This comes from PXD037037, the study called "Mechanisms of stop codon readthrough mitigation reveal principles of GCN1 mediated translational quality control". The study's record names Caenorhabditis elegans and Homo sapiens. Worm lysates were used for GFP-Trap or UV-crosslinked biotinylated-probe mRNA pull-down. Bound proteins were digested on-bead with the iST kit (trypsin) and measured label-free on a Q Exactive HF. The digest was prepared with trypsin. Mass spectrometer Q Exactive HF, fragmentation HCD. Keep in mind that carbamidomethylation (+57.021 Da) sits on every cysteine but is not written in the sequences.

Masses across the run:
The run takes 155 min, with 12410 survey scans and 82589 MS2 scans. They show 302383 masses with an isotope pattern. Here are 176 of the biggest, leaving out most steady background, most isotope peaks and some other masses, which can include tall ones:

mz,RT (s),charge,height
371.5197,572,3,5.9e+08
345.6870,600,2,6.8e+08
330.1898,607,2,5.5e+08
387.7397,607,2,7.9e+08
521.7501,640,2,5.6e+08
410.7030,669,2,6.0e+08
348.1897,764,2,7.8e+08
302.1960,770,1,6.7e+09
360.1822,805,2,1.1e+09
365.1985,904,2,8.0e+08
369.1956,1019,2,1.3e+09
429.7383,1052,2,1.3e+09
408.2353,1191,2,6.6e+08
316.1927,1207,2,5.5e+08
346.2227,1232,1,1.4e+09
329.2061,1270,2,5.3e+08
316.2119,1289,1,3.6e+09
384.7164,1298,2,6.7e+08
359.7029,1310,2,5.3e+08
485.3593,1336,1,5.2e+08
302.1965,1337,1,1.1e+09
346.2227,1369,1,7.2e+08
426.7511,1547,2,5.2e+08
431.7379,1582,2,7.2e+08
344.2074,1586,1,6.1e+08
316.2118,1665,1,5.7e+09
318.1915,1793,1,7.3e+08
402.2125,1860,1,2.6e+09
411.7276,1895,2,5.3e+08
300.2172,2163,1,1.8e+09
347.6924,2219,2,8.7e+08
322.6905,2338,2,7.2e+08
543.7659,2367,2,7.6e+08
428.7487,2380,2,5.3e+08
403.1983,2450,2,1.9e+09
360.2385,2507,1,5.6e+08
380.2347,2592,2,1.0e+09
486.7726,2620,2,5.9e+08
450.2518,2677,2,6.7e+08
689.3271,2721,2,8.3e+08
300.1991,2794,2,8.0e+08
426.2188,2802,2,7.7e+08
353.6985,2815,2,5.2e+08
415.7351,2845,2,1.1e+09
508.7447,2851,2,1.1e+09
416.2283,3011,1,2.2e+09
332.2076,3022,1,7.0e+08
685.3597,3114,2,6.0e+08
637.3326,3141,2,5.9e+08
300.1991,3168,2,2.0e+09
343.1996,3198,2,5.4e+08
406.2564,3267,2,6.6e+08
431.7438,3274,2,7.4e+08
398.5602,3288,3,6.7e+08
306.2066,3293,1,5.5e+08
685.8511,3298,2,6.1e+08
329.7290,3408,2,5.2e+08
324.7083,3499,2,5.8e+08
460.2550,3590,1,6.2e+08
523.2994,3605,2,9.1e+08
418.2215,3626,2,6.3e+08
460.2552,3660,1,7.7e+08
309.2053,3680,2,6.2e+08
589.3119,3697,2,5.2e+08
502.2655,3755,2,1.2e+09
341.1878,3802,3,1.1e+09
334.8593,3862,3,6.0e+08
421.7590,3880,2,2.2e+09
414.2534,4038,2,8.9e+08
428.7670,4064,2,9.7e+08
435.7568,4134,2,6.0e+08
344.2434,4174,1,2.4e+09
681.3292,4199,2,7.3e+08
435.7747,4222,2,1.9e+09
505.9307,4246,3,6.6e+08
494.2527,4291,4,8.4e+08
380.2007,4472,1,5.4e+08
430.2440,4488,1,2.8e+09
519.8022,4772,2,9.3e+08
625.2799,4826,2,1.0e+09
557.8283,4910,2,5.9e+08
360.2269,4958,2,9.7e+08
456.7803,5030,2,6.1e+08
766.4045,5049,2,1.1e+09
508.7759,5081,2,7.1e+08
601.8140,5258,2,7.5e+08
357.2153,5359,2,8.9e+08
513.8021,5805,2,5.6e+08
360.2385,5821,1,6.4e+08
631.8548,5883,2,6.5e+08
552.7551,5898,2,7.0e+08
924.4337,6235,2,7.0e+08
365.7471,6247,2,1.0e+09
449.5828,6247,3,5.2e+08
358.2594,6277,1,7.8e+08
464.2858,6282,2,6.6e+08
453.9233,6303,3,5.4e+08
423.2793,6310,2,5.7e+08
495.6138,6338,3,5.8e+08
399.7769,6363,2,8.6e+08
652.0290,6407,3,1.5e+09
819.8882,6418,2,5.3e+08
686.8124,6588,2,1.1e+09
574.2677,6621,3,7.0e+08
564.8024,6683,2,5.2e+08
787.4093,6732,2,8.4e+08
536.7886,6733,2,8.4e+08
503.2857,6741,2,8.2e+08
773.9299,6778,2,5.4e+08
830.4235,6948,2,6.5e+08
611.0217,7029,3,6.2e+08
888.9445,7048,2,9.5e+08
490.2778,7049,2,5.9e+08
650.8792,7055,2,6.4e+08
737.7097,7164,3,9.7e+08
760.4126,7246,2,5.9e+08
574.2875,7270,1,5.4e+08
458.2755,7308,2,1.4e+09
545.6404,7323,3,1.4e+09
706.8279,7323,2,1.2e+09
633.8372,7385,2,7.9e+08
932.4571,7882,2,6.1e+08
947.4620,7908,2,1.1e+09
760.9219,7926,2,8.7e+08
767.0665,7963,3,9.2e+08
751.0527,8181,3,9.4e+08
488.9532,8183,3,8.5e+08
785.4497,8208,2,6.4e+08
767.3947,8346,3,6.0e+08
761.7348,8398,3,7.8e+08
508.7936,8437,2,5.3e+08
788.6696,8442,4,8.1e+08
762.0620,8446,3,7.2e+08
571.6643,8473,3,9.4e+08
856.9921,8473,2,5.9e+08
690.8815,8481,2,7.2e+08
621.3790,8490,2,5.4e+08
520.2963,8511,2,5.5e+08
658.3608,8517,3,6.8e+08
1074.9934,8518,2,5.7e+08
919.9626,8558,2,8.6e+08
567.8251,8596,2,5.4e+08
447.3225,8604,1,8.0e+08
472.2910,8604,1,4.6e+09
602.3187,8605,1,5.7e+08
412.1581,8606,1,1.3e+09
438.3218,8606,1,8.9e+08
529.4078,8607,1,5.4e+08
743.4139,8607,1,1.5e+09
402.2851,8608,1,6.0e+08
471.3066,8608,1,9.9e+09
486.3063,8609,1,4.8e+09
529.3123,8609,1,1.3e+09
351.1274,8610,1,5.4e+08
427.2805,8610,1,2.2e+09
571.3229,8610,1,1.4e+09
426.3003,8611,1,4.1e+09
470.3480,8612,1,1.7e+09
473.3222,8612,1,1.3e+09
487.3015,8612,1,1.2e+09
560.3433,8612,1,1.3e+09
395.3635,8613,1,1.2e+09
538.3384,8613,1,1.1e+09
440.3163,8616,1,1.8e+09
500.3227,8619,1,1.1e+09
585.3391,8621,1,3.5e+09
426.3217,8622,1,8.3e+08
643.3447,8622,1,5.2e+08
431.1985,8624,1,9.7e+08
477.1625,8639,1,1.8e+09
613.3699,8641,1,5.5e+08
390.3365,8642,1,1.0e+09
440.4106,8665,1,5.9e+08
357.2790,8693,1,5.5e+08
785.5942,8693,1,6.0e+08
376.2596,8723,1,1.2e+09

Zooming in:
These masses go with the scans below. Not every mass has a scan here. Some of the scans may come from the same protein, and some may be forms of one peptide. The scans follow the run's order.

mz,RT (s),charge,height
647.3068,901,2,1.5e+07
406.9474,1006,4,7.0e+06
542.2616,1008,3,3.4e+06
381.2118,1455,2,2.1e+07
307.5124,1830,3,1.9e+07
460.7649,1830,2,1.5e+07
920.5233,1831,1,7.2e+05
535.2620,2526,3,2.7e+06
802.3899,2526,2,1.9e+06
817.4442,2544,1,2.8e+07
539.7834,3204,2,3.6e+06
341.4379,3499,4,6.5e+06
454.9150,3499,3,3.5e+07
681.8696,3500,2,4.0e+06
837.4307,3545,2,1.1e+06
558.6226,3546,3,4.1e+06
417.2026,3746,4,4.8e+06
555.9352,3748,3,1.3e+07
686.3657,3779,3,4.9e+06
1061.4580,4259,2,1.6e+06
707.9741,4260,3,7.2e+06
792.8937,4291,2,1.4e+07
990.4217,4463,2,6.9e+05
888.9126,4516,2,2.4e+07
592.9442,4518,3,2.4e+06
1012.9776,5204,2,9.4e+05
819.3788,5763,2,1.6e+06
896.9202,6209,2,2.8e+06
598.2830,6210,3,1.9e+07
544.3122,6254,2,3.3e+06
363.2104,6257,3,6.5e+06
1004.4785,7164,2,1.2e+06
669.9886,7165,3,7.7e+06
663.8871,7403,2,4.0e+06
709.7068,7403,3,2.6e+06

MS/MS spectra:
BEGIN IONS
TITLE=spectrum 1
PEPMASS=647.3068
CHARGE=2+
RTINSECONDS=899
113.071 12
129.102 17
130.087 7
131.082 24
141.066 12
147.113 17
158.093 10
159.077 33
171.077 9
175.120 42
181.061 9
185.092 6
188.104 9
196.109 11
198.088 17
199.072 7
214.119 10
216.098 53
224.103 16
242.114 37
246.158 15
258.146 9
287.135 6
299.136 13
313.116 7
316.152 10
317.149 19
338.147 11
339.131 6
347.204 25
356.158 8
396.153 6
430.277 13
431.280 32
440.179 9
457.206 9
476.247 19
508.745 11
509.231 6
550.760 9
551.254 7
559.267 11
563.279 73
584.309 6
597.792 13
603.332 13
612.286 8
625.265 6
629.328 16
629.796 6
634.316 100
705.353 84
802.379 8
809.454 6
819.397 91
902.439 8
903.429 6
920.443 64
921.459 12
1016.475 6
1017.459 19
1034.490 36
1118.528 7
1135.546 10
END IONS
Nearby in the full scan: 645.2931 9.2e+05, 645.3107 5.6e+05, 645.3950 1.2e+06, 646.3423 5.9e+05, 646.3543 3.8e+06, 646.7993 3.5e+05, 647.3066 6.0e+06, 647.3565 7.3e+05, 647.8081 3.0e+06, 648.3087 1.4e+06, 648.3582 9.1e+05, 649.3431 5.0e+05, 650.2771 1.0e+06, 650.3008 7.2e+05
Peak annotations: 131.082 (a(2)), 141.066 (b(2)-H2O), 158.093 (y(1)-NH3), 159.077 (b(2)), 175.120 (y(1)), 188.104 (TN-CO internal), 198.088 (TN-H2O internal), 216.098 (TN internal), 242.114 (b(3)-H2O), 246.158 (y(2)), 287.135 (TNA internal), 347.204 (y(3)), 356.158 (b(4)-H2O), 457.206 (b(5)-H2O), 476.247 (y(4)), 508.745 (y(10)-H2O²⁺), 509.231 (y(10)-NH3²⁺), 559.267 (y(11)-H2O²⁺), 563.279 (y(5)), 634.316 (y(6)), 705.353 (y(7)), 819.397 (y(8)), 902.439 (y(9)-H2O), 920.443 (y(9)), 1016.475 (y(10)-H2O), 1017.459 (y(10)-NH3), 1034.490 (y(10))
Peptide call: GTTNTNAASETAR [near certain]
Protein: CCHC-type domain-containing protein (CELE_F15D4.5, Q93513)

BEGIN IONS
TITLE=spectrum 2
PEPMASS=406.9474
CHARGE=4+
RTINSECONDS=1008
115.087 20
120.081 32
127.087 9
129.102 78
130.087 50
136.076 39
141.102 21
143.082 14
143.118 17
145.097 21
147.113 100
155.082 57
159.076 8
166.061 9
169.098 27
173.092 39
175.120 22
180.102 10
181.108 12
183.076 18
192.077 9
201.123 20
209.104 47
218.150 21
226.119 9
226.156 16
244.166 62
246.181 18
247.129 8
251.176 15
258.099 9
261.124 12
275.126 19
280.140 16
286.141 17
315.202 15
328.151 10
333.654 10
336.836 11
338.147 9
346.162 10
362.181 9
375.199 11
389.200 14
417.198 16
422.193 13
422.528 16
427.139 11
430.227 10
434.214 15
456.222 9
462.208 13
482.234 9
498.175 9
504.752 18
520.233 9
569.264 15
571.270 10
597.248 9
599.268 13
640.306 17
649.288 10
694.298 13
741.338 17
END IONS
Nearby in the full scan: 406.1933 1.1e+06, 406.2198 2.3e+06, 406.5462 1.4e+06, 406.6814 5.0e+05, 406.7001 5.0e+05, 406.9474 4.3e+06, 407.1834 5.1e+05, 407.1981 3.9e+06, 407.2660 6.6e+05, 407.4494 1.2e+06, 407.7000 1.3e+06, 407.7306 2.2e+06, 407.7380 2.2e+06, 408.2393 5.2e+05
Peak annotations: 129.102 (y(1)-H2O), 130.087 (y(1)-NH3), 147.113 (y(1)), 173.092 (a(2)), 183.076 (b(2)-H2O), 226.156 (y(2)-H2O), 244.166 (y(2)), 280.140 (AAH internal), 315.202 (y(3)), 336.836 (y(9)³⁺), 338.147 (EHA internal), 346.162 (AHH internal), 417.198 (AAHH internal), 427.139 (CEH internal), 456.222 (y(8)²⁺), 462.208 (b(5)-H2O), 498.175 (CEHA internal), 504.752 (y(9)²⁺), 599.268 (b(6)-H2O), 694.298 (PAVCEH internal), 741.338 (y(6))
Peptide call: EAAAHHPAVCEHAPK [very likely]
Protein: CCHC-type domain-containing protein (CELE_F15D4.5, Q93513)

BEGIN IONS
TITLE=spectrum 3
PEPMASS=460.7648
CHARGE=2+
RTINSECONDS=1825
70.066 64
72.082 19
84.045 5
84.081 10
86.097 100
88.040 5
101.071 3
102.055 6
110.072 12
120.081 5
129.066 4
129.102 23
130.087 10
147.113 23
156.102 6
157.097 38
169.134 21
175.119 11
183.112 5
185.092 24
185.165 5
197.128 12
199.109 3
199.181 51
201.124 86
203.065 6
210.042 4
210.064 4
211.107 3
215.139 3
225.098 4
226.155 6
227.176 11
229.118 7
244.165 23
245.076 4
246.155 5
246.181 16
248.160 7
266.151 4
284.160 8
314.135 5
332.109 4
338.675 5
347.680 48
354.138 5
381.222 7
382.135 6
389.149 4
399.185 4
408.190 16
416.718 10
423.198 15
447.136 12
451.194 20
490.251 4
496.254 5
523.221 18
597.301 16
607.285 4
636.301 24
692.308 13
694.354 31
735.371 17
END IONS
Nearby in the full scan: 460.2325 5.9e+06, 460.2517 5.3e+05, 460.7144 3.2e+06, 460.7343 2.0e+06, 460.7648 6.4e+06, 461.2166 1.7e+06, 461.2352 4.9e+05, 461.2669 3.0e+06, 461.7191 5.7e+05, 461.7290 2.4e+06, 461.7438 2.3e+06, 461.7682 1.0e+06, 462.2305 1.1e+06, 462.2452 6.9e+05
Peak annotations: 70.066 (imm P), 84.081 (imm K-NH3), 86.097 (imm L/I), 88.040 (imm D), 110.072 (imm H), 129.102 (y(1)-H2O), 130.087 (y(1)-NH3), 147.113 (y(1)), 199.109 (PT internal), 199.181 (a(2)), 226.155 (y(2)-H2O), 227.176 (b(2)), 244.165 (y(2)), 314.135 (PTD internal), 338.675 (y(6)-H2O²⁺), 347.680 (y(6)²⁺), 381.222 (y(3)), 451.194 (PTDH internal), 496.254 (y(4)), 597.301 (y(5)), 694.354 (y(6))
Peptide call: LLPTDHPK [near certain]
Protein: CCHC-type domain-containing protein (CELE_F15D4.5, Q93513)
Apparently also in the isolation window: SPVIDCTK, 2+, precursor 460.23. Ions: 185.092 (b(2)), 248.160 (y(2)), 284.160 (b(3)), 408.190 (y(3)), 523.221 (y(4)), 636.301 (y(5)), 735.371 (y(6))

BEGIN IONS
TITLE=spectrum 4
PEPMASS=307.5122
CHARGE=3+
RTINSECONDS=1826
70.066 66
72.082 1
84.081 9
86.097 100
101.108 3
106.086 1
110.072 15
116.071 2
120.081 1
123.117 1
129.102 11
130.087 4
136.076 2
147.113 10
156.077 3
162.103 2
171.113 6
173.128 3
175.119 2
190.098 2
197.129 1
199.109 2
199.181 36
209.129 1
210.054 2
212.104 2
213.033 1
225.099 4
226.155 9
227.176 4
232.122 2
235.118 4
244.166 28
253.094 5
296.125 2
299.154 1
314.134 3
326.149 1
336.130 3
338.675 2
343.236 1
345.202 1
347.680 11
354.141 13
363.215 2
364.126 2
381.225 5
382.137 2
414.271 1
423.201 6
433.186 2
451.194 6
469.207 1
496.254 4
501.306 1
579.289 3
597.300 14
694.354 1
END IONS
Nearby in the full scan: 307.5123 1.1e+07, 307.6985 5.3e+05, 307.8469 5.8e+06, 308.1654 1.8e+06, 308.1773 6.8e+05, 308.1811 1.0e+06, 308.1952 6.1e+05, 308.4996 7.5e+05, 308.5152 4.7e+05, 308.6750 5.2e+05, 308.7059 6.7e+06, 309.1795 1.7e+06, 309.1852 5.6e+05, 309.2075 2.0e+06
Same neutral mass as scan 3, at another charge and at about the same time. The peaks in common include scan 3's b(2), y(1), y(2), y(3), y(4), y(5), y(6) and y(6)²⁺.
Peak annotations: 70.066 (imm P), 84.081 (imm K-NH3), 86.097 (imm L/I), 101.108 (imm K), 110.072 (imm H), 129.102 (y(1)-H2O), 130.087 (y(1)-NH3), 147.113 (y(1)), 171.113 (PT-CO internal), 199.109 (PT internal), 199.181 (a(2)), 225.099 (DH-CO internal), 226.155 (y(2)-H2O), 227.176 (b(2)), 232.122 (y(6)³⁺), 235.118 (HP internal), 244.166 (y(2)), 253.094 (DH internal), 296.125 (PTD-H2O internal), 299.154 (y(5)²⁺), 314.134 (PTD internal), 336.130 (TDH-H2O internal), 338.675 (y(6)-H2O²⁺), 347.680 (y(6)²⁺), 354.141 (TDH internal), 363.215 (y(3)-H2O), 381.225 (y(3)), 451.194 (PTDH internal), 496.254 (y(4)), 579.289 (y(5)-H2O), 597.300 (y(5)), 694.354 (y(6))
Peptide call: LLPTDHPK [near certain]
Protein: CCHC-type domain-containing protein (CELE_F15D4.5, Q93513)

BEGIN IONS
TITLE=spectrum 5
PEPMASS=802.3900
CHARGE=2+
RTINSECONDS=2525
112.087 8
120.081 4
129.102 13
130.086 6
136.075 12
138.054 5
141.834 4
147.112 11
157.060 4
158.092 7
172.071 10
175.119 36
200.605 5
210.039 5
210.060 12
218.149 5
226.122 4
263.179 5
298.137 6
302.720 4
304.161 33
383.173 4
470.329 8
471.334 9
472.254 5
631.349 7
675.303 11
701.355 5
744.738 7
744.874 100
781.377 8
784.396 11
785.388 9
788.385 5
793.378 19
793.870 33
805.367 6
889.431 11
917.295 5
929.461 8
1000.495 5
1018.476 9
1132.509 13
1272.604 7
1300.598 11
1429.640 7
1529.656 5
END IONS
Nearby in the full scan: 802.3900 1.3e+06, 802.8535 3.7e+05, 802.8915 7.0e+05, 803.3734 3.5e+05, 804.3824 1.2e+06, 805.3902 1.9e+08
Peak annotations: 112.087 (imm R-NH3), 158.092 (y(1)-NH3), 172.071 (GN internal), 175.119 (y(1)), 298.137 (b(3)-H2O), 304.161 (y(2)), 472.254 (b(4)), 675.303 (y(6)), 701.355 (y(12)²⁺), 744.874 (y(13)²⁺), 788.385 (y(7)), 793.378 (prec-H2O²⁺), 793.870 (prec-NH3²⁺), 889.431 (y(8)), 929.461 (b(8)), 1000.495 (b(9)), 1018.476 (y(9)), 1132.509 (y(10)), 1272.604 (a(12)), 1300.598 (b(12)), 1429.640 (b(13))
Peptide call: DSLRNETIAGNEER [near certain]
Protein: Kinesin-like protein klp-19 (klp-19, O45935)

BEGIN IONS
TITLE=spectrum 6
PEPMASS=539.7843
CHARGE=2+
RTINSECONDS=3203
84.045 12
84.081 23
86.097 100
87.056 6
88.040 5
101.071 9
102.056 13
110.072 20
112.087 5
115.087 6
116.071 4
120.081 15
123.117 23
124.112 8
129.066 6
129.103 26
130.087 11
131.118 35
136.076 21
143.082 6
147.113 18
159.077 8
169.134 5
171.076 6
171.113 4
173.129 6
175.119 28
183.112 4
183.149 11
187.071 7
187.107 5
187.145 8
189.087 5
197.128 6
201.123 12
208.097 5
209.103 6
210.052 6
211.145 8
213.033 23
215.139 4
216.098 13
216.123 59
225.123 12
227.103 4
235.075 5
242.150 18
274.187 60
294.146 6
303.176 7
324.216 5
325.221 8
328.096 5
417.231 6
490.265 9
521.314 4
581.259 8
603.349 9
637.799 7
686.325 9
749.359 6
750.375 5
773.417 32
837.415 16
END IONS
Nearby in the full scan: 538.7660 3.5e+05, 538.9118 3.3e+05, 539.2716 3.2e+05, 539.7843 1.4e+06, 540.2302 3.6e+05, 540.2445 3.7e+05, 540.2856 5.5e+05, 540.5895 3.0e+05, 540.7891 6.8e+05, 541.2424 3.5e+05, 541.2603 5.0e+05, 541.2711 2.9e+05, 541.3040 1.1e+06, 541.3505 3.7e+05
Peak annotations: 84.045 (imm Q-NH3), 86.097 (imm L/I), 88.040 (imm D), 101.071 (imm Q), 112.087 (imm R-NH3), 175.119 (y(1)), 225.123 (b(2)-NH3), 242.150 (b(2)), 274.187 (y(2)), 490.265 (y(4)), 603.349 (y(5)), 750.375 (y(6)), 773.417 (y(7)-CH4SO), 837.415 (y(7))
Peptide call: LQSM[Oxidation]LTDVR [near certain]
Protein: Kinesin-like protein klp-19 (klp-19, O45935)

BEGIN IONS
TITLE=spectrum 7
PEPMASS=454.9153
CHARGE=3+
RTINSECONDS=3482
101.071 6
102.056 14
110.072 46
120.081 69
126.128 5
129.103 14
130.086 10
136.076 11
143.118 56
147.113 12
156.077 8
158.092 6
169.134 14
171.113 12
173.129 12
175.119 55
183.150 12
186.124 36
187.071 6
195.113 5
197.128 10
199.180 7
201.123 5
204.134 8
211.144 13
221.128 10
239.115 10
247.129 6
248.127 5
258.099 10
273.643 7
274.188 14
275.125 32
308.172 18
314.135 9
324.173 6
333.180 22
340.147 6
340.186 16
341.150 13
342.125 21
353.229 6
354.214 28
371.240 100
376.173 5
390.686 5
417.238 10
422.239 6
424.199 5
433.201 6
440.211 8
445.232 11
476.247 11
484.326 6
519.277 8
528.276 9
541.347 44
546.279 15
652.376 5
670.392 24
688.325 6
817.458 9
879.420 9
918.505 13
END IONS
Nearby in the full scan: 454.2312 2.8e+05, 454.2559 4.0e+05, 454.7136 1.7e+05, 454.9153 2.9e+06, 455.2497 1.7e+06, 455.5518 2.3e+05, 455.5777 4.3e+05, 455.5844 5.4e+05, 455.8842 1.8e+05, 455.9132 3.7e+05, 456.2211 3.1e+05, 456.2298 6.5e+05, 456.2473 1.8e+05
Peak annotations: 102.056 (imm E), 110.072 (imm H), 120.081 (imm F), 143.118 (a(2)), 158.092 (y(1)-NH3), 169.134 (PV-CO internal), 171.113 (b(2)), 175.119 (y(1)), 183.150 (LP-CO internal), 186.124 (y(3)²⁺), 187.071 (EG internal), 197.128 (PV internal), 211.144 (LP internal), 239.115 (HT internal), 247.129 (HH-CO internal), 273.643 (b(5)²⁺), 274.188 (y(2)), 275.125 (HH internal), 308.172 (b(3)), 353.229 (y(3)-H2O), 354.214 (y(3)-NH3), 371.240 (y(3)), 376.173 (HHT internal), 417.238 (a(4)), 440.211 (b(8)²⁺), 445.232 (b(4)), 484.326 (y(4)), 519.277 (y(9)-H2O²⁺), 541.347 (y(5)), 546.279 (b(5)), 652.376 (y(6)-H2O), 670.392 (y(6)), 817.458 (y(7)), 879.420 (b(8)), 918.505 (y(8))
Peptide call: AVHHTFEGLPVR [near certain]
Protein: Uncharacterized protein (CELE_T09B4.5, O02155)

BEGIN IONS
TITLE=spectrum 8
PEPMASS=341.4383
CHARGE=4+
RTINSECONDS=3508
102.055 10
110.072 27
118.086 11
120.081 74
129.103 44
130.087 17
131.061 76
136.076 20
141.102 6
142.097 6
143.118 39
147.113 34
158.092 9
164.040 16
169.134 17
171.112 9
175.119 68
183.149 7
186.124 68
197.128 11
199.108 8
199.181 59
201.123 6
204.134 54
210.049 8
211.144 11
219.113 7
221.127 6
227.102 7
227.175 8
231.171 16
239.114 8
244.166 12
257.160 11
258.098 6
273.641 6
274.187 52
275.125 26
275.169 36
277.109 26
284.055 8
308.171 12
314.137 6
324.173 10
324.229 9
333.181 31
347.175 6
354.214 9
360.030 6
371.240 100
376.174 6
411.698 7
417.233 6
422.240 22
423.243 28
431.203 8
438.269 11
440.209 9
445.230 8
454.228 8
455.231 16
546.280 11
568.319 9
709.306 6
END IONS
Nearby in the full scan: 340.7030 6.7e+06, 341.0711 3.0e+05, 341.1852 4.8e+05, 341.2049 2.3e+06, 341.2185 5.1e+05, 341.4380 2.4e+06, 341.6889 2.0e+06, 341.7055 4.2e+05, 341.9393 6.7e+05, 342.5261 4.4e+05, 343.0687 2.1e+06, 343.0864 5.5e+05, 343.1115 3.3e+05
Same neutral mass as scan 7, in a different charge state and at about the same time. Recurring here: scan 7's b(4), b(5), b(5)²⁺, b(8)²⁺, y(1), y(2), y(3) and y(3)²⁺.
Peak annotations: 102.055 (imm E), 110.072 (imm H), 120.081 (imm F), 143.118 (a(2)), 158.092 (y(1)-NH3), 169.134 (PV-CO internal), 171.112 (b(2)), 175.119 (y(1)), 183.149 (LP-CO internal), 186.124 (y(3)²⁺), 197.128 (PV internal), 211.144 (LP internal), 239.114 (HT internal), 257.160 (y(2)-NH3), 273.641 (b(5)²⁺), 274.187 (y(2)), 275.125 (HH internal), 308.171 (b(3)), 347.175 (b(6)²⁺), 354.214 (y(3)-NH3), 371.240 (y(3)), 376.174 (HHT internal), 411.698 (b(7)²⁺), 417.233 (a(4)), 431.203 (b(8)-H2O²⁺), 440.209 (b(8)²⁺), 445.230 (b(4)), 546.280 (b(5))
Peptide call: AVHHTFEGLPVR [near certain]
Protein: Uncharacterized protein (CELE_T09B4.5, O02155)

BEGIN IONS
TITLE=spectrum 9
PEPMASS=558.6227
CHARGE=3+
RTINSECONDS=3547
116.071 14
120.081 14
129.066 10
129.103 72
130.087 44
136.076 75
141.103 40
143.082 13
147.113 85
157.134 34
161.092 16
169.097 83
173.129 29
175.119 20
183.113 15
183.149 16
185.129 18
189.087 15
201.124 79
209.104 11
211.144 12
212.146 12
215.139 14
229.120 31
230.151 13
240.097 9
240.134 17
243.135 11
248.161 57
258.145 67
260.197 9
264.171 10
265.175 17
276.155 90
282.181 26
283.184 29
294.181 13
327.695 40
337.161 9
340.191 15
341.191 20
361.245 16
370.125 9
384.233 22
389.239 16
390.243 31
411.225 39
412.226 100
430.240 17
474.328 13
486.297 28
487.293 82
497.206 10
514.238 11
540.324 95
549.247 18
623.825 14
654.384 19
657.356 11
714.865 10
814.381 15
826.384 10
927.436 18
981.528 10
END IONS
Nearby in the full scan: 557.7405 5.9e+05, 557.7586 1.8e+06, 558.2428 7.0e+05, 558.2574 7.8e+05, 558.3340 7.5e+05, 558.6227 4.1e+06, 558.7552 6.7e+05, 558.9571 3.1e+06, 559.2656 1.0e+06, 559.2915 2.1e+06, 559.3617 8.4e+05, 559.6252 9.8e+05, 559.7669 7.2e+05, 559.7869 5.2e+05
Peak annotations: 116.071 (y(2)-NH3²⁺), 129.103 (y(1)-H2O), 130.087 (y(1)-NH3), 136.076 (imm Y), 147.113 (y(1)), 201.124 (a(2)), 229.120 (b(2)), 230.151 (y(2)-H2O), 248.161 (y(2)), 337.161 (QAH internal), 361.245 (y(3)), 474.328 (y(4)), 623.825 (y(10)²⁺), 714.865 (y(12)-NH3²⁺), 981.528 (y(8))
Peptide call: VEQAHQNTYELITK [near certain]
Protein: CCHC-type domain-containing protein (CELE_F15D4.5, Q93513)

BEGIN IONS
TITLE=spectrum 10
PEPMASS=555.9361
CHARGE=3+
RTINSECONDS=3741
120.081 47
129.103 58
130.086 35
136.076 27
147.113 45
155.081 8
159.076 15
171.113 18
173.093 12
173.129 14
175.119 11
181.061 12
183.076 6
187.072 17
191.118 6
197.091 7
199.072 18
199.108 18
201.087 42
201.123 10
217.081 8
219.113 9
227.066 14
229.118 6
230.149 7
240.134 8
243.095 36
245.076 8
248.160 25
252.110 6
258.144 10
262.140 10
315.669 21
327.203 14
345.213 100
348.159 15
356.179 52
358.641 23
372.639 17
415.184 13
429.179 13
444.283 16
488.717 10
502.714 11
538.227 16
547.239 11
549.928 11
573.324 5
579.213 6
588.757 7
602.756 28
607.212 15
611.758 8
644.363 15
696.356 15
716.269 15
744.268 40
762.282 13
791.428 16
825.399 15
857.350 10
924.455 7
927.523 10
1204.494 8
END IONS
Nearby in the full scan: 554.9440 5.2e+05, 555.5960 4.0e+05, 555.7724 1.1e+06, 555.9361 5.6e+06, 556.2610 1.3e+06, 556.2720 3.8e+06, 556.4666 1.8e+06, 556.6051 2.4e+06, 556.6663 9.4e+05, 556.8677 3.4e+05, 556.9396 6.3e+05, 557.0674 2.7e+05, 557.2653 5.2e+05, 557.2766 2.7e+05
Peak annotations: 120.081 (imm F), 129.103 (y(1)-H2O), 130.086 (y(1)-NH3), 147.113 (y(1)), 171.113 (PT-CO internal), 173.093 (AE-CO internal), 183.076 (AE-H2O internal), 191.118 (FA-CO internal), 199.108 (PT internal), 201.087 (AE internal), 201.123 (EV-CO internal), 217.081 (a(2)), 219.113 (FA internal), 227.066 (b(2)-H2O), 229.118 (EV internal), 230.149 (y(2)-H2O), 245.076 (b(2)), 248.160 (y(2)), 252.110 (NH internal), 327.203 (y(3)-H2O), 345.213 (y(3)), 372.639 (b(6)-H2O²⁺), 429.179 (b(7)-H2O²⁺), 444.283 (y(4)), 502.714 (b(8)-H2O²⁺), 547.239 (b(9)²⁺), 549.928 (prec-H2O³⁺), 573.324 (y(5)), 602.756 (b(10)-H2O²⁺), 607.212 (b(5)-H2O), 611.758 (b(10)²⁺), 644.363 (y(6)), 744.268 (b(6)-H2O), 762.282 (b(6)), 791.428 (y(7)), 857.350 (b(7)-H2O), 1204.494 (b(10)-H2O)
Peptide call: EDENHHIFAEVPTK [near certain]
Protein: CCHC-type domain-containing protein (CELE_F15D4.5, Q93513)

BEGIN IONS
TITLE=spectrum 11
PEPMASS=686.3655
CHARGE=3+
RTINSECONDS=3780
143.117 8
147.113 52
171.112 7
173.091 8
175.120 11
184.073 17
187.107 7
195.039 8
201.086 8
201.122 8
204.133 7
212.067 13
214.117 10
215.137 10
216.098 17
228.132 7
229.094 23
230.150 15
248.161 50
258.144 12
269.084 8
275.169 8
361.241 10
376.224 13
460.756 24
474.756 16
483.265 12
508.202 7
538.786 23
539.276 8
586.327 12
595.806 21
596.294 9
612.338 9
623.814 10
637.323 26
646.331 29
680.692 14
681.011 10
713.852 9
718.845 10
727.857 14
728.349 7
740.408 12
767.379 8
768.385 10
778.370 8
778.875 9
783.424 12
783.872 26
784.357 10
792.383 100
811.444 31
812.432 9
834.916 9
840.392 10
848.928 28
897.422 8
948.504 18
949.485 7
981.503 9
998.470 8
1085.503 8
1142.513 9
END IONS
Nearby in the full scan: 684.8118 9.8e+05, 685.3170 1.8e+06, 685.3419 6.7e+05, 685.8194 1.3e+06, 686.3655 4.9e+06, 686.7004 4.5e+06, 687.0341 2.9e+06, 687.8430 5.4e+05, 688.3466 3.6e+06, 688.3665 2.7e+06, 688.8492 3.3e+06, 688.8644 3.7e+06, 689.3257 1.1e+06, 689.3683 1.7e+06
Compared with scan 9, this peptide measures about 383.23 Da heavier. Recurring here: scan 9's y(1), y(2) and y(3).
Peak annotations: 147.113 (y(1)), 216.098 (NT internal), 228.132 (b(2)), 230.150 (y(2)-H2O), 248.161 (y(2)), 361.241 (y(3)), 474.756 (b(8)²⁺), 508.202 (NTYE internal), 538.786 (b(9)²⁺), 595.806 (b(10)²⁺), 637.323 (b(11)-H2O²⁺), 646.331 (b(11)²⁺), 680.692 (prec-NH3³⁺), 727.857 (b(12)²⁺), 740.408 (b(6)), 783.872 (b(13)-NH3²⁺), 792.383 (b(13)²⁺), 811.444 (b(7)), 848.928 (b(14)²⁺), 948.504 (b(8))
Peptide call: LNRVEQAHQNTYELITK [near certain]
Protein: CCHC-type domain-containing protein (CELE_F15D4.5, Q93513)

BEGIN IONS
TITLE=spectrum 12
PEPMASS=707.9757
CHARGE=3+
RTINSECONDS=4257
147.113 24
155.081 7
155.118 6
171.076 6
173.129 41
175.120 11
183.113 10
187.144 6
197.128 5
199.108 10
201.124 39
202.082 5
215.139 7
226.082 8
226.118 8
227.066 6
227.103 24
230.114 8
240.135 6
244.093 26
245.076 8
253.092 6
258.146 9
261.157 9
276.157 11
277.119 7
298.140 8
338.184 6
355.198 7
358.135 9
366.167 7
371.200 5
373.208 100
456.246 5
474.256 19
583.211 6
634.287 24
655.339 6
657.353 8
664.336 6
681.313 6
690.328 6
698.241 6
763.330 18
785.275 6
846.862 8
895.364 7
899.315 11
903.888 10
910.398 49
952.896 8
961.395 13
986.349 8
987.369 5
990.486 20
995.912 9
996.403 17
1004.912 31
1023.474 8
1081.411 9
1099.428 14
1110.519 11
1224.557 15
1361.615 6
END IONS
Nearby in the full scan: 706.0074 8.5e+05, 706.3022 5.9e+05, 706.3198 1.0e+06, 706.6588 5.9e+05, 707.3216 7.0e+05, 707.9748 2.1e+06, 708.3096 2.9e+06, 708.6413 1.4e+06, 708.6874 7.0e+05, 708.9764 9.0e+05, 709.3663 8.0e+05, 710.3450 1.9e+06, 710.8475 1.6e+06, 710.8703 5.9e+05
Peak annotations: 147.113 (y(1)), 173.129 (a(2)), 183.113 (b(2)-H2O), 199.108 (TP internal), 201.124 (b(2)), 202.082 (NS internal), 227.066 (ED-H2O internal), 227.103 (PE internal), 245.076 (ED internal), 253.092 (DH internal), 258.146 (y(2)-H2O), 276.157 (y(2)), 277.119 (FE internal), 298.140 (b(3)-H2O), 355.198 (y(3)-H2O), 373.208 (y(3)), 456.246 (y(4)-H2O), 474.256 (y(4)), 634.287 (y(5)), 681.313 (y(11)²⁺), 763.330 (y(6)), 846.862 (y(14)²⁺), 895.364 (y(15)-NH3²⁺), 903.888 (y(15)²⁺), 910.398 (y(7)), 961.395 (y(16)²⁺), 995.912 (y(17)-H2O²⁺), 996.403 (y(17)-NH3²⁺), 1004.912 (y(17)²⁺), 1023.474 (y(8)), 1081.411 (b(10)-H2O), 1099.428 (b(10)), 1110.519 (y(9)), 1224.557 (y(10)), 1361.615 (y(11))
Peptide call: LSDNSEDHNSIFECTPEK [near certain]
Protein: CCHC-type domain-containing protein (CELE_F15D4.5, Q93513)

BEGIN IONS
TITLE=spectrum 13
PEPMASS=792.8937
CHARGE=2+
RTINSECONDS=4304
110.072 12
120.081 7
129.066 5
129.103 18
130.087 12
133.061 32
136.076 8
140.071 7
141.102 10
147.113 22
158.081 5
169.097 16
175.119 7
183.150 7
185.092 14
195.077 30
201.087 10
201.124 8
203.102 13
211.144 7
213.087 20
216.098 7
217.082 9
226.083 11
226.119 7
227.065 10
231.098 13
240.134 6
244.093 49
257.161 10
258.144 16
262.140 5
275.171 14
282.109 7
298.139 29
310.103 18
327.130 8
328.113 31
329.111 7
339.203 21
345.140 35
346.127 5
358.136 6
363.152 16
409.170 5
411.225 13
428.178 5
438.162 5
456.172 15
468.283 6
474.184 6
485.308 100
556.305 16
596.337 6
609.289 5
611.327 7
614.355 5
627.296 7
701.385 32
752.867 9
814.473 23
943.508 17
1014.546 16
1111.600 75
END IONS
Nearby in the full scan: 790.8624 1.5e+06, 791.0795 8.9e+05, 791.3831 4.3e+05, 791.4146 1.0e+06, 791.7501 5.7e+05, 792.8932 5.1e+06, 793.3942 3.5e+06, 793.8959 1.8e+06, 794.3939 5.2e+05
Peak annotations: 129.103 (y(1)-H2O), 130.087 (y(1)-NH3), 141.102 (PA-CO internal), 147.113 (y(1)), 169.097 (PA internal), 183.150 (PL-CO internal), 201.087 (AE internal), 201.124 (IS internal), 203.102 (a(2)), 211.144 (PL internal), 213.087 (b(2)-H2O), 216.098 (DQ-CO internal), 217.082 (TD internal), 226.119 (QP internal), 231.098 (b(2)), 244.093 (DQ internal), 257.161 (y(2)-H2O), 258.144 (y(2)-NH3), 275.171 (y(2)), 298.139 (PAE internal), 327.130 (TDQ-H2O internal), 328.113 (b(3)-H2O), 339.203 (PLQ internal), 345.140 (TDQ internal), 346.127 (b(3)), 411.225 (PAEI internal), 456.172 (b(4)-H2O), 468.283 (y(4)-NH3), 474.184 (b(4)), 485.308 (y(4)), 556.305 (y(10)²⁺), 596.337 (y(5)-H2O), 611.327 (y(11)-H2O²⁺), 614.355 (y(5)), 627.296 (PAEISE internal), 701.385 (y(6)), 814.473 (y(7)), 943.508 (y(8)), 1014.546 (y(9)), 1111.600 (y(10))
Peptide call: ETDQPAEISEPLQK [near certain]
Protein: CCHC-type domain-containing protein (CELE_F15D4.5, Q93513)

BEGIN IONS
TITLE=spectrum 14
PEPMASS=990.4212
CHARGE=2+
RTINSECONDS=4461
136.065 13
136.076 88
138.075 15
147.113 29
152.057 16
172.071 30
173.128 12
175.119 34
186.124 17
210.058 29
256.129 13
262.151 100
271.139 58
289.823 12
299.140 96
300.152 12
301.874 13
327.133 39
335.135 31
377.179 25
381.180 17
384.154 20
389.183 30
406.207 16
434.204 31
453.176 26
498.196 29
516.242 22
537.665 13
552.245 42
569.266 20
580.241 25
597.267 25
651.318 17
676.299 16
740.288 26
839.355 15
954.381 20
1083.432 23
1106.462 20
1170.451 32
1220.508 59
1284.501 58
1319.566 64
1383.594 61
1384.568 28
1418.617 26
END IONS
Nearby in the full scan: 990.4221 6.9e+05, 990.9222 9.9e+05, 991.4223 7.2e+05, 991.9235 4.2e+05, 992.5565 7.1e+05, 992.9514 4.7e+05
Peak annotations: 136.076 (imm Y), 172.071 (GN internal), 175.119 (y(1)), 262.151 (y(2)), 271.139 (GNV internal), 299.140 (a(2)), 327.133 (b(2)), 335.135 (YGN internal), 377.179 (y(3)), 384.154 (b(3)), 434.204 (YGNV internal), 498.196 (b(4)), 580.241 (b(5)-NH3), 597.267 (b(5)), 740.288 (y(6)), 839.355 (y(7)), 954.381 (y(8)), 1083.432 (y(9)), 1106.462 (y(10)-CH4SO), 1170.451 (y(10)), 1220.508 (y(11)-CH4SO), 1284.501 (y(11)), 1319.566 (y(12)-CH4SO)
Peptide call: YYGNVVNSEDVTM[Oxidation]DDSR [near certain]
Protein: Kinesin-like protein klp-19 (klp-19, O45935)

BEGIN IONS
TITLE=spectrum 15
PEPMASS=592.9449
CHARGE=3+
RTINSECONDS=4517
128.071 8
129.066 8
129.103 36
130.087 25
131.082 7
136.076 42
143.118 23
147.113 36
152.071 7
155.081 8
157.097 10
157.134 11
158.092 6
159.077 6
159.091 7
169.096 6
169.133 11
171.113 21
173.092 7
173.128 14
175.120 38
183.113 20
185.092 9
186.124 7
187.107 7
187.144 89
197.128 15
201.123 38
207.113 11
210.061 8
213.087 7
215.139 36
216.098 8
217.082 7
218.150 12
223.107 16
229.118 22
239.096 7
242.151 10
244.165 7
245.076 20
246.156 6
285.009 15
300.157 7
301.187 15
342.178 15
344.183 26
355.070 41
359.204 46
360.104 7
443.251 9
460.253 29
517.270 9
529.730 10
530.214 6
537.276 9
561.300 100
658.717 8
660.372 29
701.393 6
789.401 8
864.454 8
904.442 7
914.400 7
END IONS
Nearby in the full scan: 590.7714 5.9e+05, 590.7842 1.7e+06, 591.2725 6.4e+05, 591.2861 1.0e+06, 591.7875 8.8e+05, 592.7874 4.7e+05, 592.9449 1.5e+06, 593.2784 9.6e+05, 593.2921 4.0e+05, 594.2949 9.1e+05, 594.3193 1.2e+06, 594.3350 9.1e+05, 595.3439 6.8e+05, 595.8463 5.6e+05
Peak annotations: 143.118 (VA-CO internal), 157.097 (PS-CO internal), 158.092 (y(1)-NH3), 171.113 (VA internal), 173.128 (VT-CO internal), 175.120 (y(1)), 183.113 (VT-H2O internal), 185.092 (PS internal), 187.144 (a(2)), 197.128 (b(2)-H2O), 201.123 (VT internal), 215.139 (b(2)), 217.082 (DE-CO internal), 229.118 (EV internal), 245.076 (DE internal), 300.157 (EVA internal), 342.178 (y(3)-NH3), 344.183 (b(3)), 359.204 (y(3)), 360.104 (DDE internal), 443.251 (b(4)), 460.253 (y(4)), 561.300 (y(5)), 660.372 (y(6)), 904.442 (y(8))
Peptide call: TIEVADDEDEVTTPSR [near certain]
Protein: Uncharacterized protein (CELE_T09B4.5, O02155)

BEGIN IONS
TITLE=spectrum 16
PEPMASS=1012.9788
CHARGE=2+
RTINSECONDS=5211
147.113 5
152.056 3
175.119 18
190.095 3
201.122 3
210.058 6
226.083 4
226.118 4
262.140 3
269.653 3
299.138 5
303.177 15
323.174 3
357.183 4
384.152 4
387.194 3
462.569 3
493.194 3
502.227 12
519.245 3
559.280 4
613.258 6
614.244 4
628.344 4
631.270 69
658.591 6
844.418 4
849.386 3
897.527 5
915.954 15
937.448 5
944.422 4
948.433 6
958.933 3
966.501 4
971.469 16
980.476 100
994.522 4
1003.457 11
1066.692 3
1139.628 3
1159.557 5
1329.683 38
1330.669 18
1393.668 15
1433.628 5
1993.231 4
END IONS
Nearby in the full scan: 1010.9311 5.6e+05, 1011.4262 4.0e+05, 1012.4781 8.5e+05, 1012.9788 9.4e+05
Peak annotations: 175.119 (y(1)), 303.177 (y(2)), 387.194 (b(3)), 502.227 (b(8)²⁺), 613.258 (b(5)-H2O), 614.244 (b(5)-NH3), 628.344 (y(5)-CH4SO), 631.270 (b(5)), 844.418 (y(7)-CH4SO), 980.476 (prec-CH4SO²⁺), 1003.457 (b(8)), 1329.683 (y(11)-CH4SO), 1393.668 (y(11))
Peptide call: ETREDPQFISEM[Oxidation]IEQR picked at isotope +1 [likely]
Protein: CCHC-type domain-containing protein (CELE_F15D4.5, Q93513), if the peptide is right

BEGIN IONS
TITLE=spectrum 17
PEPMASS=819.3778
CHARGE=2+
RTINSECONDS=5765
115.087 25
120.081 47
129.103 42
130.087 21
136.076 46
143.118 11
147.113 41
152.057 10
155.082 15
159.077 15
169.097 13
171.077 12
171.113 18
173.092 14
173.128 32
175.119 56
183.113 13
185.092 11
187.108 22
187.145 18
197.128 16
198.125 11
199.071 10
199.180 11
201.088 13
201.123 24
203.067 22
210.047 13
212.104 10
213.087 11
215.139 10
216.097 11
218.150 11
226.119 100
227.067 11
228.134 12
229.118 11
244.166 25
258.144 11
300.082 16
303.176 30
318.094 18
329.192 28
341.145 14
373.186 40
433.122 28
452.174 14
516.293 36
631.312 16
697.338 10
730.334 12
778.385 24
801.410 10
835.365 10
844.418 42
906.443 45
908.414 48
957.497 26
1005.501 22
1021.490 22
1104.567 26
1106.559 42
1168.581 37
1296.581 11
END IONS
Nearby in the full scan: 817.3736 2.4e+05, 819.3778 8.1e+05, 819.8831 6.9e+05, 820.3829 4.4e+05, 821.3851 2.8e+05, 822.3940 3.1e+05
Peak annotations: 120.081 (imm F), 175.119 (y(1)), 227.067 (b(2)-H2O), 303.176 (y(2)), 452.174 (b(4)-H2O), 697.338 (y(11)²⁺), 730.334 (b(6)), 908.414 (y(7)), 957.497 (y(8)-CH4SO), 1021.490 (y(8)), 1104.567 (y(9)-CH4SO), 1168.581 (y(9))
Peptide call: EDPQFISEM[Oxidation]IEQR [near certain]
Protein: CCHC-type domain-containing protein (CELE_F15D4.5, Q93513)

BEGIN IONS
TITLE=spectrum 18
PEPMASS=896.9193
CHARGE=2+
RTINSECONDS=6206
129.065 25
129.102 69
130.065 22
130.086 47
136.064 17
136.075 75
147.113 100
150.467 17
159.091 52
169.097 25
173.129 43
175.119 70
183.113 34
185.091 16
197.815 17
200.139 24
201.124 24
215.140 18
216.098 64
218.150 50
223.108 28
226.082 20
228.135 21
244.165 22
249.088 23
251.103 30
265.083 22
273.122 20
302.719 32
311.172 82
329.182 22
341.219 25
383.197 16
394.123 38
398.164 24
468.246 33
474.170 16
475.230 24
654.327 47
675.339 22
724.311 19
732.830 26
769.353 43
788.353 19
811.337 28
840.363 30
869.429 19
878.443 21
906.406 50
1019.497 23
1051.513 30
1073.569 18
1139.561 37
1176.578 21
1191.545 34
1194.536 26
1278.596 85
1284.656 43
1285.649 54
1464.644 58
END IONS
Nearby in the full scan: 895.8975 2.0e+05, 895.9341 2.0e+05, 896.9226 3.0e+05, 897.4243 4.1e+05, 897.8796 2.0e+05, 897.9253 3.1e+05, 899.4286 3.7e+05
Peak annotations: 129.102 (y(1)-H2O), 130.086 (y(1)-NH3), 136.075 (imm Y), 147.113 (y(1)), 159.091 (imm W), 173.129 (a(2)), 183.113 (b(2)-H2O), 200.139 (y(2)-H2O), 201.124 (b(2)), 216.098 (SQ internal), 218.150 (y(2)), 223.108 (SY-CO internal), 251.103 (SY internal), 311.172 (b(3)-H2O), 329.182 (b(3)), 468.246 (y(4)), 654.327 (y(5)), 724.311 (y(12)-NH3²⁺), 732.830 (y(12)²⁺), 769.353 (y(6)), 788.353 (b(13)²⁺), 840.363 (y(14)²⁺), 869.429 (b(8)-H2O), 906.406 (y(7)), 1019.497 (y(8)), 1191.545 (y(10)), 1278.596 (y(11)), 1464.644 (y(12))
Peptide call: ISQWSGDLHDWSYAK [near certain]
Protein: Uncharacterized protein (CELE_T09B4.5, O02155)

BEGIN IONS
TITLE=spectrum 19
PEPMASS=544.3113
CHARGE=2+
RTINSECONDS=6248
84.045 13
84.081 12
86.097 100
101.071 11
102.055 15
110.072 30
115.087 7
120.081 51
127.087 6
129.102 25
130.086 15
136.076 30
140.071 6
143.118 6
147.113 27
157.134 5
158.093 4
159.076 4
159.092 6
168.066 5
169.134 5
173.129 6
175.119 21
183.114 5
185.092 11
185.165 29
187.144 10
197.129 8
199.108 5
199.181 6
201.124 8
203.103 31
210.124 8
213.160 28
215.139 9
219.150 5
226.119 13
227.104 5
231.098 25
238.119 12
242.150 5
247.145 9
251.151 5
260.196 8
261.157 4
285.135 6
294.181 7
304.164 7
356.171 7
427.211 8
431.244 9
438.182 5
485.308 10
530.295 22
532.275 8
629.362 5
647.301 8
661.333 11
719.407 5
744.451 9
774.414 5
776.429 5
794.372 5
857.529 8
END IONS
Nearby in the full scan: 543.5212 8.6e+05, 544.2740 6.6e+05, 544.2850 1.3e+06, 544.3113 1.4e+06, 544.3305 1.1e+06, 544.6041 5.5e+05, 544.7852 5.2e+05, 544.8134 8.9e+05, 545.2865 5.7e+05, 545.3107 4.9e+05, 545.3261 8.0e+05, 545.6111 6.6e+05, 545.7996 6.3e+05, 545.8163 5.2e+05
Peak annotations: 84.045 (imm E-H2O), 84.081 (imm K-NH3), 86.097 (imm L/I), 102.055 (imm E), 110.072 (imm H), 120.081 (imm F), 129.102 (y(1)-H2O), 130.086 (y(1)-NH3), 147.113 (y(1)), 203.103 (a(2)), 231.098 (b(2)), 294.181 (y(2)), 431.244 (y(3)), 744.451 (y(6)), 776.429 (b(7)-H2O), 857.529 (y(7))
Peptide call: TELSILHFK [near certain]
Protein: Autophagy-related protein 9 (atg9, Q3T903)

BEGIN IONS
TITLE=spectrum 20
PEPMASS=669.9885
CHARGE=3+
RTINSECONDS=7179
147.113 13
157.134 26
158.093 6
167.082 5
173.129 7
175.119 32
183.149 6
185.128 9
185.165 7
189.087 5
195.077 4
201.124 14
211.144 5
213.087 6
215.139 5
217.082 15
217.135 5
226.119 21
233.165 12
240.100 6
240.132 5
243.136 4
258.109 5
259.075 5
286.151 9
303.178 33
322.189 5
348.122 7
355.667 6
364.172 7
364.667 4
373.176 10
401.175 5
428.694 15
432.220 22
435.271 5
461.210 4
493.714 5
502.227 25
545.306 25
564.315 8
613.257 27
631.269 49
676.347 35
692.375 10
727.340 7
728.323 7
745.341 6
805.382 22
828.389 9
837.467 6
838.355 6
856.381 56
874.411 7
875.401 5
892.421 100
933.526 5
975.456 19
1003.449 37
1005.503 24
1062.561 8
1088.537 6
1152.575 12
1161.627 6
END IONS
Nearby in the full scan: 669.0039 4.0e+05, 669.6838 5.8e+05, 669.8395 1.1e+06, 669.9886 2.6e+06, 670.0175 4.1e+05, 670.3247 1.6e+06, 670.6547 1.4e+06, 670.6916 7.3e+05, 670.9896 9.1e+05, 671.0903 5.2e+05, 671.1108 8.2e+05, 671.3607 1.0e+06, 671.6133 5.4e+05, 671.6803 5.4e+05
Peak annotations: 158.093 (y(1)-NH3), 173.129 (IS-CO internal), 175.119 (y(1)), 189.087 (SE-CO internal), 201.124 (IS internal), 213.087 (b(2)-H2O), 215.139 (IE-CO internal), 217.082 (SE internal), 226.119 (PQ internal), 240.100 (EQ-H2O internal), 243.136 (IE internal), 258.109 (EQ internal), 286.151 (y(2)-NH3), 303.178 (y(2)), 348.122 (SEM internal), 364.667 (b(6)²⁺), 401.175 (RED internal), 428.694 (b(7)²⁺), 432.220 (y(3)), 461.210 (ISEM internal), 493.714 (b(8)-NH3²⁺), 502.227 (b(8)²⁺), 545.306 (y(4)), 613.257 (b(5)-H2O), 631.269 (b(5)), 676.347 (y(5)), 728.323 (b(6)), 805.382 (y(6)), 828.389 (a(7)), 856.381 (b(7)), 874.411 (y(7)-H2O), 875.401 (y(7)-NH3), 892.421 (y(7)), 975.456 (a(8)), 1003.449 (b(8)), 1005.503 (y(8)), 1152.575 (y(9))
Peptide call: ETREDPQFISEMIEQR [near certain]
Protein: CCHC-type domain-containing protein (CELE_F15D4.5, Q93513)

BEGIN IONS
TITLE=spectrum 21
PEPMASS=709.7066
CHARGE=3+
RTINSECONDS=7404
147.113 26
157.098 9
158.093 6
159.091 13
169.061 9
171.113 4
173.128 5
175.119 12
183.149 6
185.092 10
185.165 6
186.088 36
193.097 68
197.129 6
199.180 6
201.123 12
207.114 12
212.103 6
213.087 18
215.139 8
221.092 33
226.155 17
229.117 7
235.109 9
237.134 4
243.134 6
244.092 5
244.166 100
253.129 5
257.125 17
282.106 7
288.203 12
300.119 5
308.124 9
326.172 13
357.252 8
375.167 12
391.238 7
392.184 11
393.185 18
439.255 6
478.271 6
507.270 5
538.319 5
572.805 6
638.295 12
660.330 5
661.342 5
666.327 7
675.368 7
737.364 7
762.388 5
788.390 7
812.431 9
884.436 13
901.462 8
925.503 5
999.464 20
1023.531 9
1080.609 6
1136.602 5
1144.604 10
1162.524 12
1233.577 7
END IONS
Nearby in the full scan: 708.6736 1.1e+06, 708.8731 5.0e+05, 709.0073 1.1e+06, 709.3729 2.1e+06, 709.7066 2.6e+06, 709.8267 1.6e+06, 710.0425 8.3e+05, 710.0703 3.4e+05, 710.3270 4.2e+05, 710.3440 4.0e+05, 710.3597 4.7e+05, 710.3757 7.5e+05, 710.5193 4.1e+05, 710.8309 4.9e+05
Peak annotations: 147.113 (y(1)), 193.097 (a(2)), 221.092 (b(2)), 226.155 (y(2)-H2O), 244.166 (y(2)), 282.106 (SPD-H2O internal), 300.119 (SPD internal), 308.124 (b(3)), 326.172 (PDL internal), 357.252 (y(3)), 439.255 (PDLI internal), 572.805 (y(11)²⁺), 1144.604 (y(11))
Peptide call: GYSPDLIVHP[Oxidation]GMTANSIIPK picked at isotope +1 [toss-up]; else GYSPDLIVHPGM[Oxidation]TANSIIPK picked at isotope +1 [toss-up]
Protein: ATP-dependent (S)-NAD(P)H-hydrate dehydratase (R107.2, P32740), if the peptide is right

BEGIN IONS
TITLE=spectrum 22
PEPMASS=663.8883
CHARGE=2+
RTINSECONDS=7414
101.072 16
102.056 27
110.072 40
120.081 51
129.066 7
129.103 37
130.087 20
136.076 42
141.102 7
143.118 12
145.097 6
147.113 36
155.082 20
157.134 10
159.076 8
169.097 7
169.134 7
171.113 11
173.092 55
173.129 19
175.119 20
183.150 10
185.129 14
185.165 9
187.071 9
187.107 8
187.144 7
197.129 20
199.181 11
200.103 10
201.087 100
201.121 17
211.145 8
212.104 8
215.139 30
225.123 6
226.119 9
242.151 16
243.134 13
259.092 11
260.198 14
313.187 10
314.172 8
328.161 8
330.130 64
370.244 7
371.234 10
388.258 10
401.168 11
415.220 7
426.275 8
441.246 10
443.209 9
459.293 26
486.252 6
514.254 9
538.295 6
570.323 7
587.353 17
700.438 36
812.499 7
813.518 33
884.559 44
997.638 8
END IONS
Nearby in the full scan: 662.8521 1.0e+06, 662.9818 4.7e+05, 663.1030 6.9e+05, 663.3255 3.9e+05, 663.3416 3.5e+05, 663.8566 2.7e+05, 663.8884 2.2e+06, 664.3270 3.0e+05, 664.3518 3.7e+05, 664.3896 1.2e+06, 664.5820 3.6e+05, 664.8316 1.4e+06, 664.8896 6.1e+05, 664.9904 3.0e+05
Peak annotations: 101.072 (imm Q), 102.056 (imm E), 129.103 (y(1)-H2O), 130.087 (y(1)-NH3), 147.113 (y(1)), 157.134 (IA-CO internal), 173.092 (a(2)), 185.129 (IA internal), 200.103 (QA internal), 201.087 (b(2)), 215.139 (EI-CO internal), 225.123 (EI-H2O internal), 242.151 (LQ internal), 243.134 (EI internal), 259.092 (EE internal), 260.198 (y(2)), 313.187 (LQA internal), 314.172 (EIA internal), 328.161 (QAQ internal), 330.130 (b(3)), 370.244 (y(3)-H2O), 371.234 (y(3)-NH3), 388.258 (y(3)), 415.220 (a(4)), 426.275 (AILQ internal), 441.246 (LQAQ internal), 443.209 (b(4)), 459.293 (y(4)), 514.254 (b(5)), 570.323 (y(5)-NH3), 587.353 (y(5)), 700.438 (y(6)), 813.518 (y(7)), 884.559 (y(8)), 997.638 (y(9))
Peptide call: AEEIAILQAQLK [near certain]
Protein: Kinesin-like protein klp-19 (klp-19, O45935)

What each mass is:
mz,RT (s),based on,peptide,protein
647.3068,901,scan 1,GTTNTNAASETAR,CCHC-type domain-containing protein (Q93513)
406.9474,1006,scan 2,EAAAHHPAVCEHAPK,CCHC-type domain-containing protein (Q93513)
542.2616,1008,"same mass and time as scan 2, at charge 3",EAAAHHPAVCEHAPK,CCHC-type domain-containing protein (Q93513)
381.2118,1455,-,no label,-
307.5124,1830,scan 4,LLPTDHPK,CCHC-type domain-containing protein (Q93513)
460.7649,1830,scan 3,LLPTDHPK,CCHC-type domain-containing protein (Q93513)
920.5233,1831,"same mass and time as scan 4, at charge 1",LLPTDHPK,CCHC-type domain-containing protein (Q93513)
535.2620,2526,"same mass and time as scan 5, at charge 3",DSLRNETIAGNEER,klp-19
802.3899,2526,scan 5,DSLRNETIAGNEER,klp-19
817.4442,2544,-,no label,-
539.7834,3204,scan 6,LQSM[Oxidation]LTDVR,klp-19
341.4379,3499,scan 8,AVHHTFEGLPVR,Uncharacterized protein (O02155)
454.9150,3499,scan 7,AVHHTFEGLPVR,Uncharacterized protein (O02155)
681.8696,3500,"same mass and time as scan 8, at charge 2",AVHHTFEGLPVR,Uncharacterized protein (O02155)
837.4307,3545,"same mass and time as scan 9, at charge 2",VEQAHQNTYELITK,CCHC-type domain-containing protein (Q93513)
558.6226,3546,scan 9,VEQAHQNTYELITK,CCHC-type domain-containing protein (Q93513)
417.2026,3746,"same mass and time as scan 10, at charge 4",EDENHHIFAEVPTK,CCHC-type domain-containing protein (Q93513)
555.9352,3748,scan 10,EDENHHIFAEVPTK,CCHC-type domain-containing protein (Q93513)
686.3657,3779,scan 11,LNRVEQAHQNTYELITK,CCHC-type domain-containing protein (Q93513)
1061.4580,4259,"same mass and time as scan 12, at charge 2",LSDNSEDHNSIFECTPEK,CCHC-type domain-containing protein (Q93513)
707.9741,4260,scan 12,LSDNSEDHNSIFECTPEK,CCHC-type domain-containing protein (Q93513)
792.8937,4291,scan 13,ETDQPAEISEPLQK,CCHC-type domain-containing protein (Q93513)
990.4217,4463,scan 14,YYGNVVNSEDVTM[Oxidation]DDSR,klp-19
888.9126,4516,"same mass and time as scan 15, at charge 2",TIEVADDEDEVTTPSR,Uncharacterized protein (O02155)
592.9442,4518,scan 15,TIEVADDEDEVTTPSR,Uncharacterized protein (O02155)
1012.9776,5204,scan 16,ETREDPQFISEM[Oxidation]IEQR picked at isotope +1 (uncertain),"CCHC-type domain-containing protein (Q93513), if the peptide is right"
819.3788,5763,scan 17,EDPQFISEM[Oxidation]IEQR,CCHC-type domain-containing protein (Q93513)
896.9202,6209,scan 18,ISQWSGDLHDWSYAK,Uncharacterized protein (O02155)
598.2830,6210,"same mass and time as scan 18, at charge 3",ISQWSGDLHDWSYAK,Uncharacterized protein (O02155)
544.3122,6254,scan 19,TELSILHFK,atg9
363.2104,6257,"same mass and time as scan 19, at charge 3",TELSILHFK,atg9
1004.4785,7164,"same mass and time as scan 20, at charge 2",ETREDPQFISEMIEQR,CCHC-type domain-containing protein (Q93513)
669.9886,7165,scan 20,ETREDPQFISEMIEQR,CCHC-type domain-containing protein (Q93513)
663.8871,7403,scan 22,AEEIAILQAQLK,klp-19
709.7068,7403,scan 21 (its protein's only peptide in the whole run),GYSPDLIVHP[Oxidation]GMTANSIIPK picked at isotope +1 (only a guess),"R107.2, if the peptide is right (rests on one peptide)"

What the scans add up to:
- Scans 1, 2, 3, 4, 9, 10, 11, 12, 13, 17 and 20: 10 peptides of CCHC-type domain-containing protein (CELE_F15D4.5, Q93513). These scans cover residues 35-48, 66-94, 106-119, 146-171, 220-236 and 449-463 of its 491 residues. Scan 16 may belong here too.
- Scans 5, 6, 14 and 22: 4 peptides of Kinesin-like protein klp-19 (klp-19, O45935). These scans cover residues 340-351, 425-433, 792-805 and 959-975 of its 1083 residues.
- Scans 7, 8, 15 and 18: 3 peptides of Uncharacterized protein (CELE_T09B4.5, O02155). These scans cover residues 131-146, 169-180 and 297-311 of its 327 residues.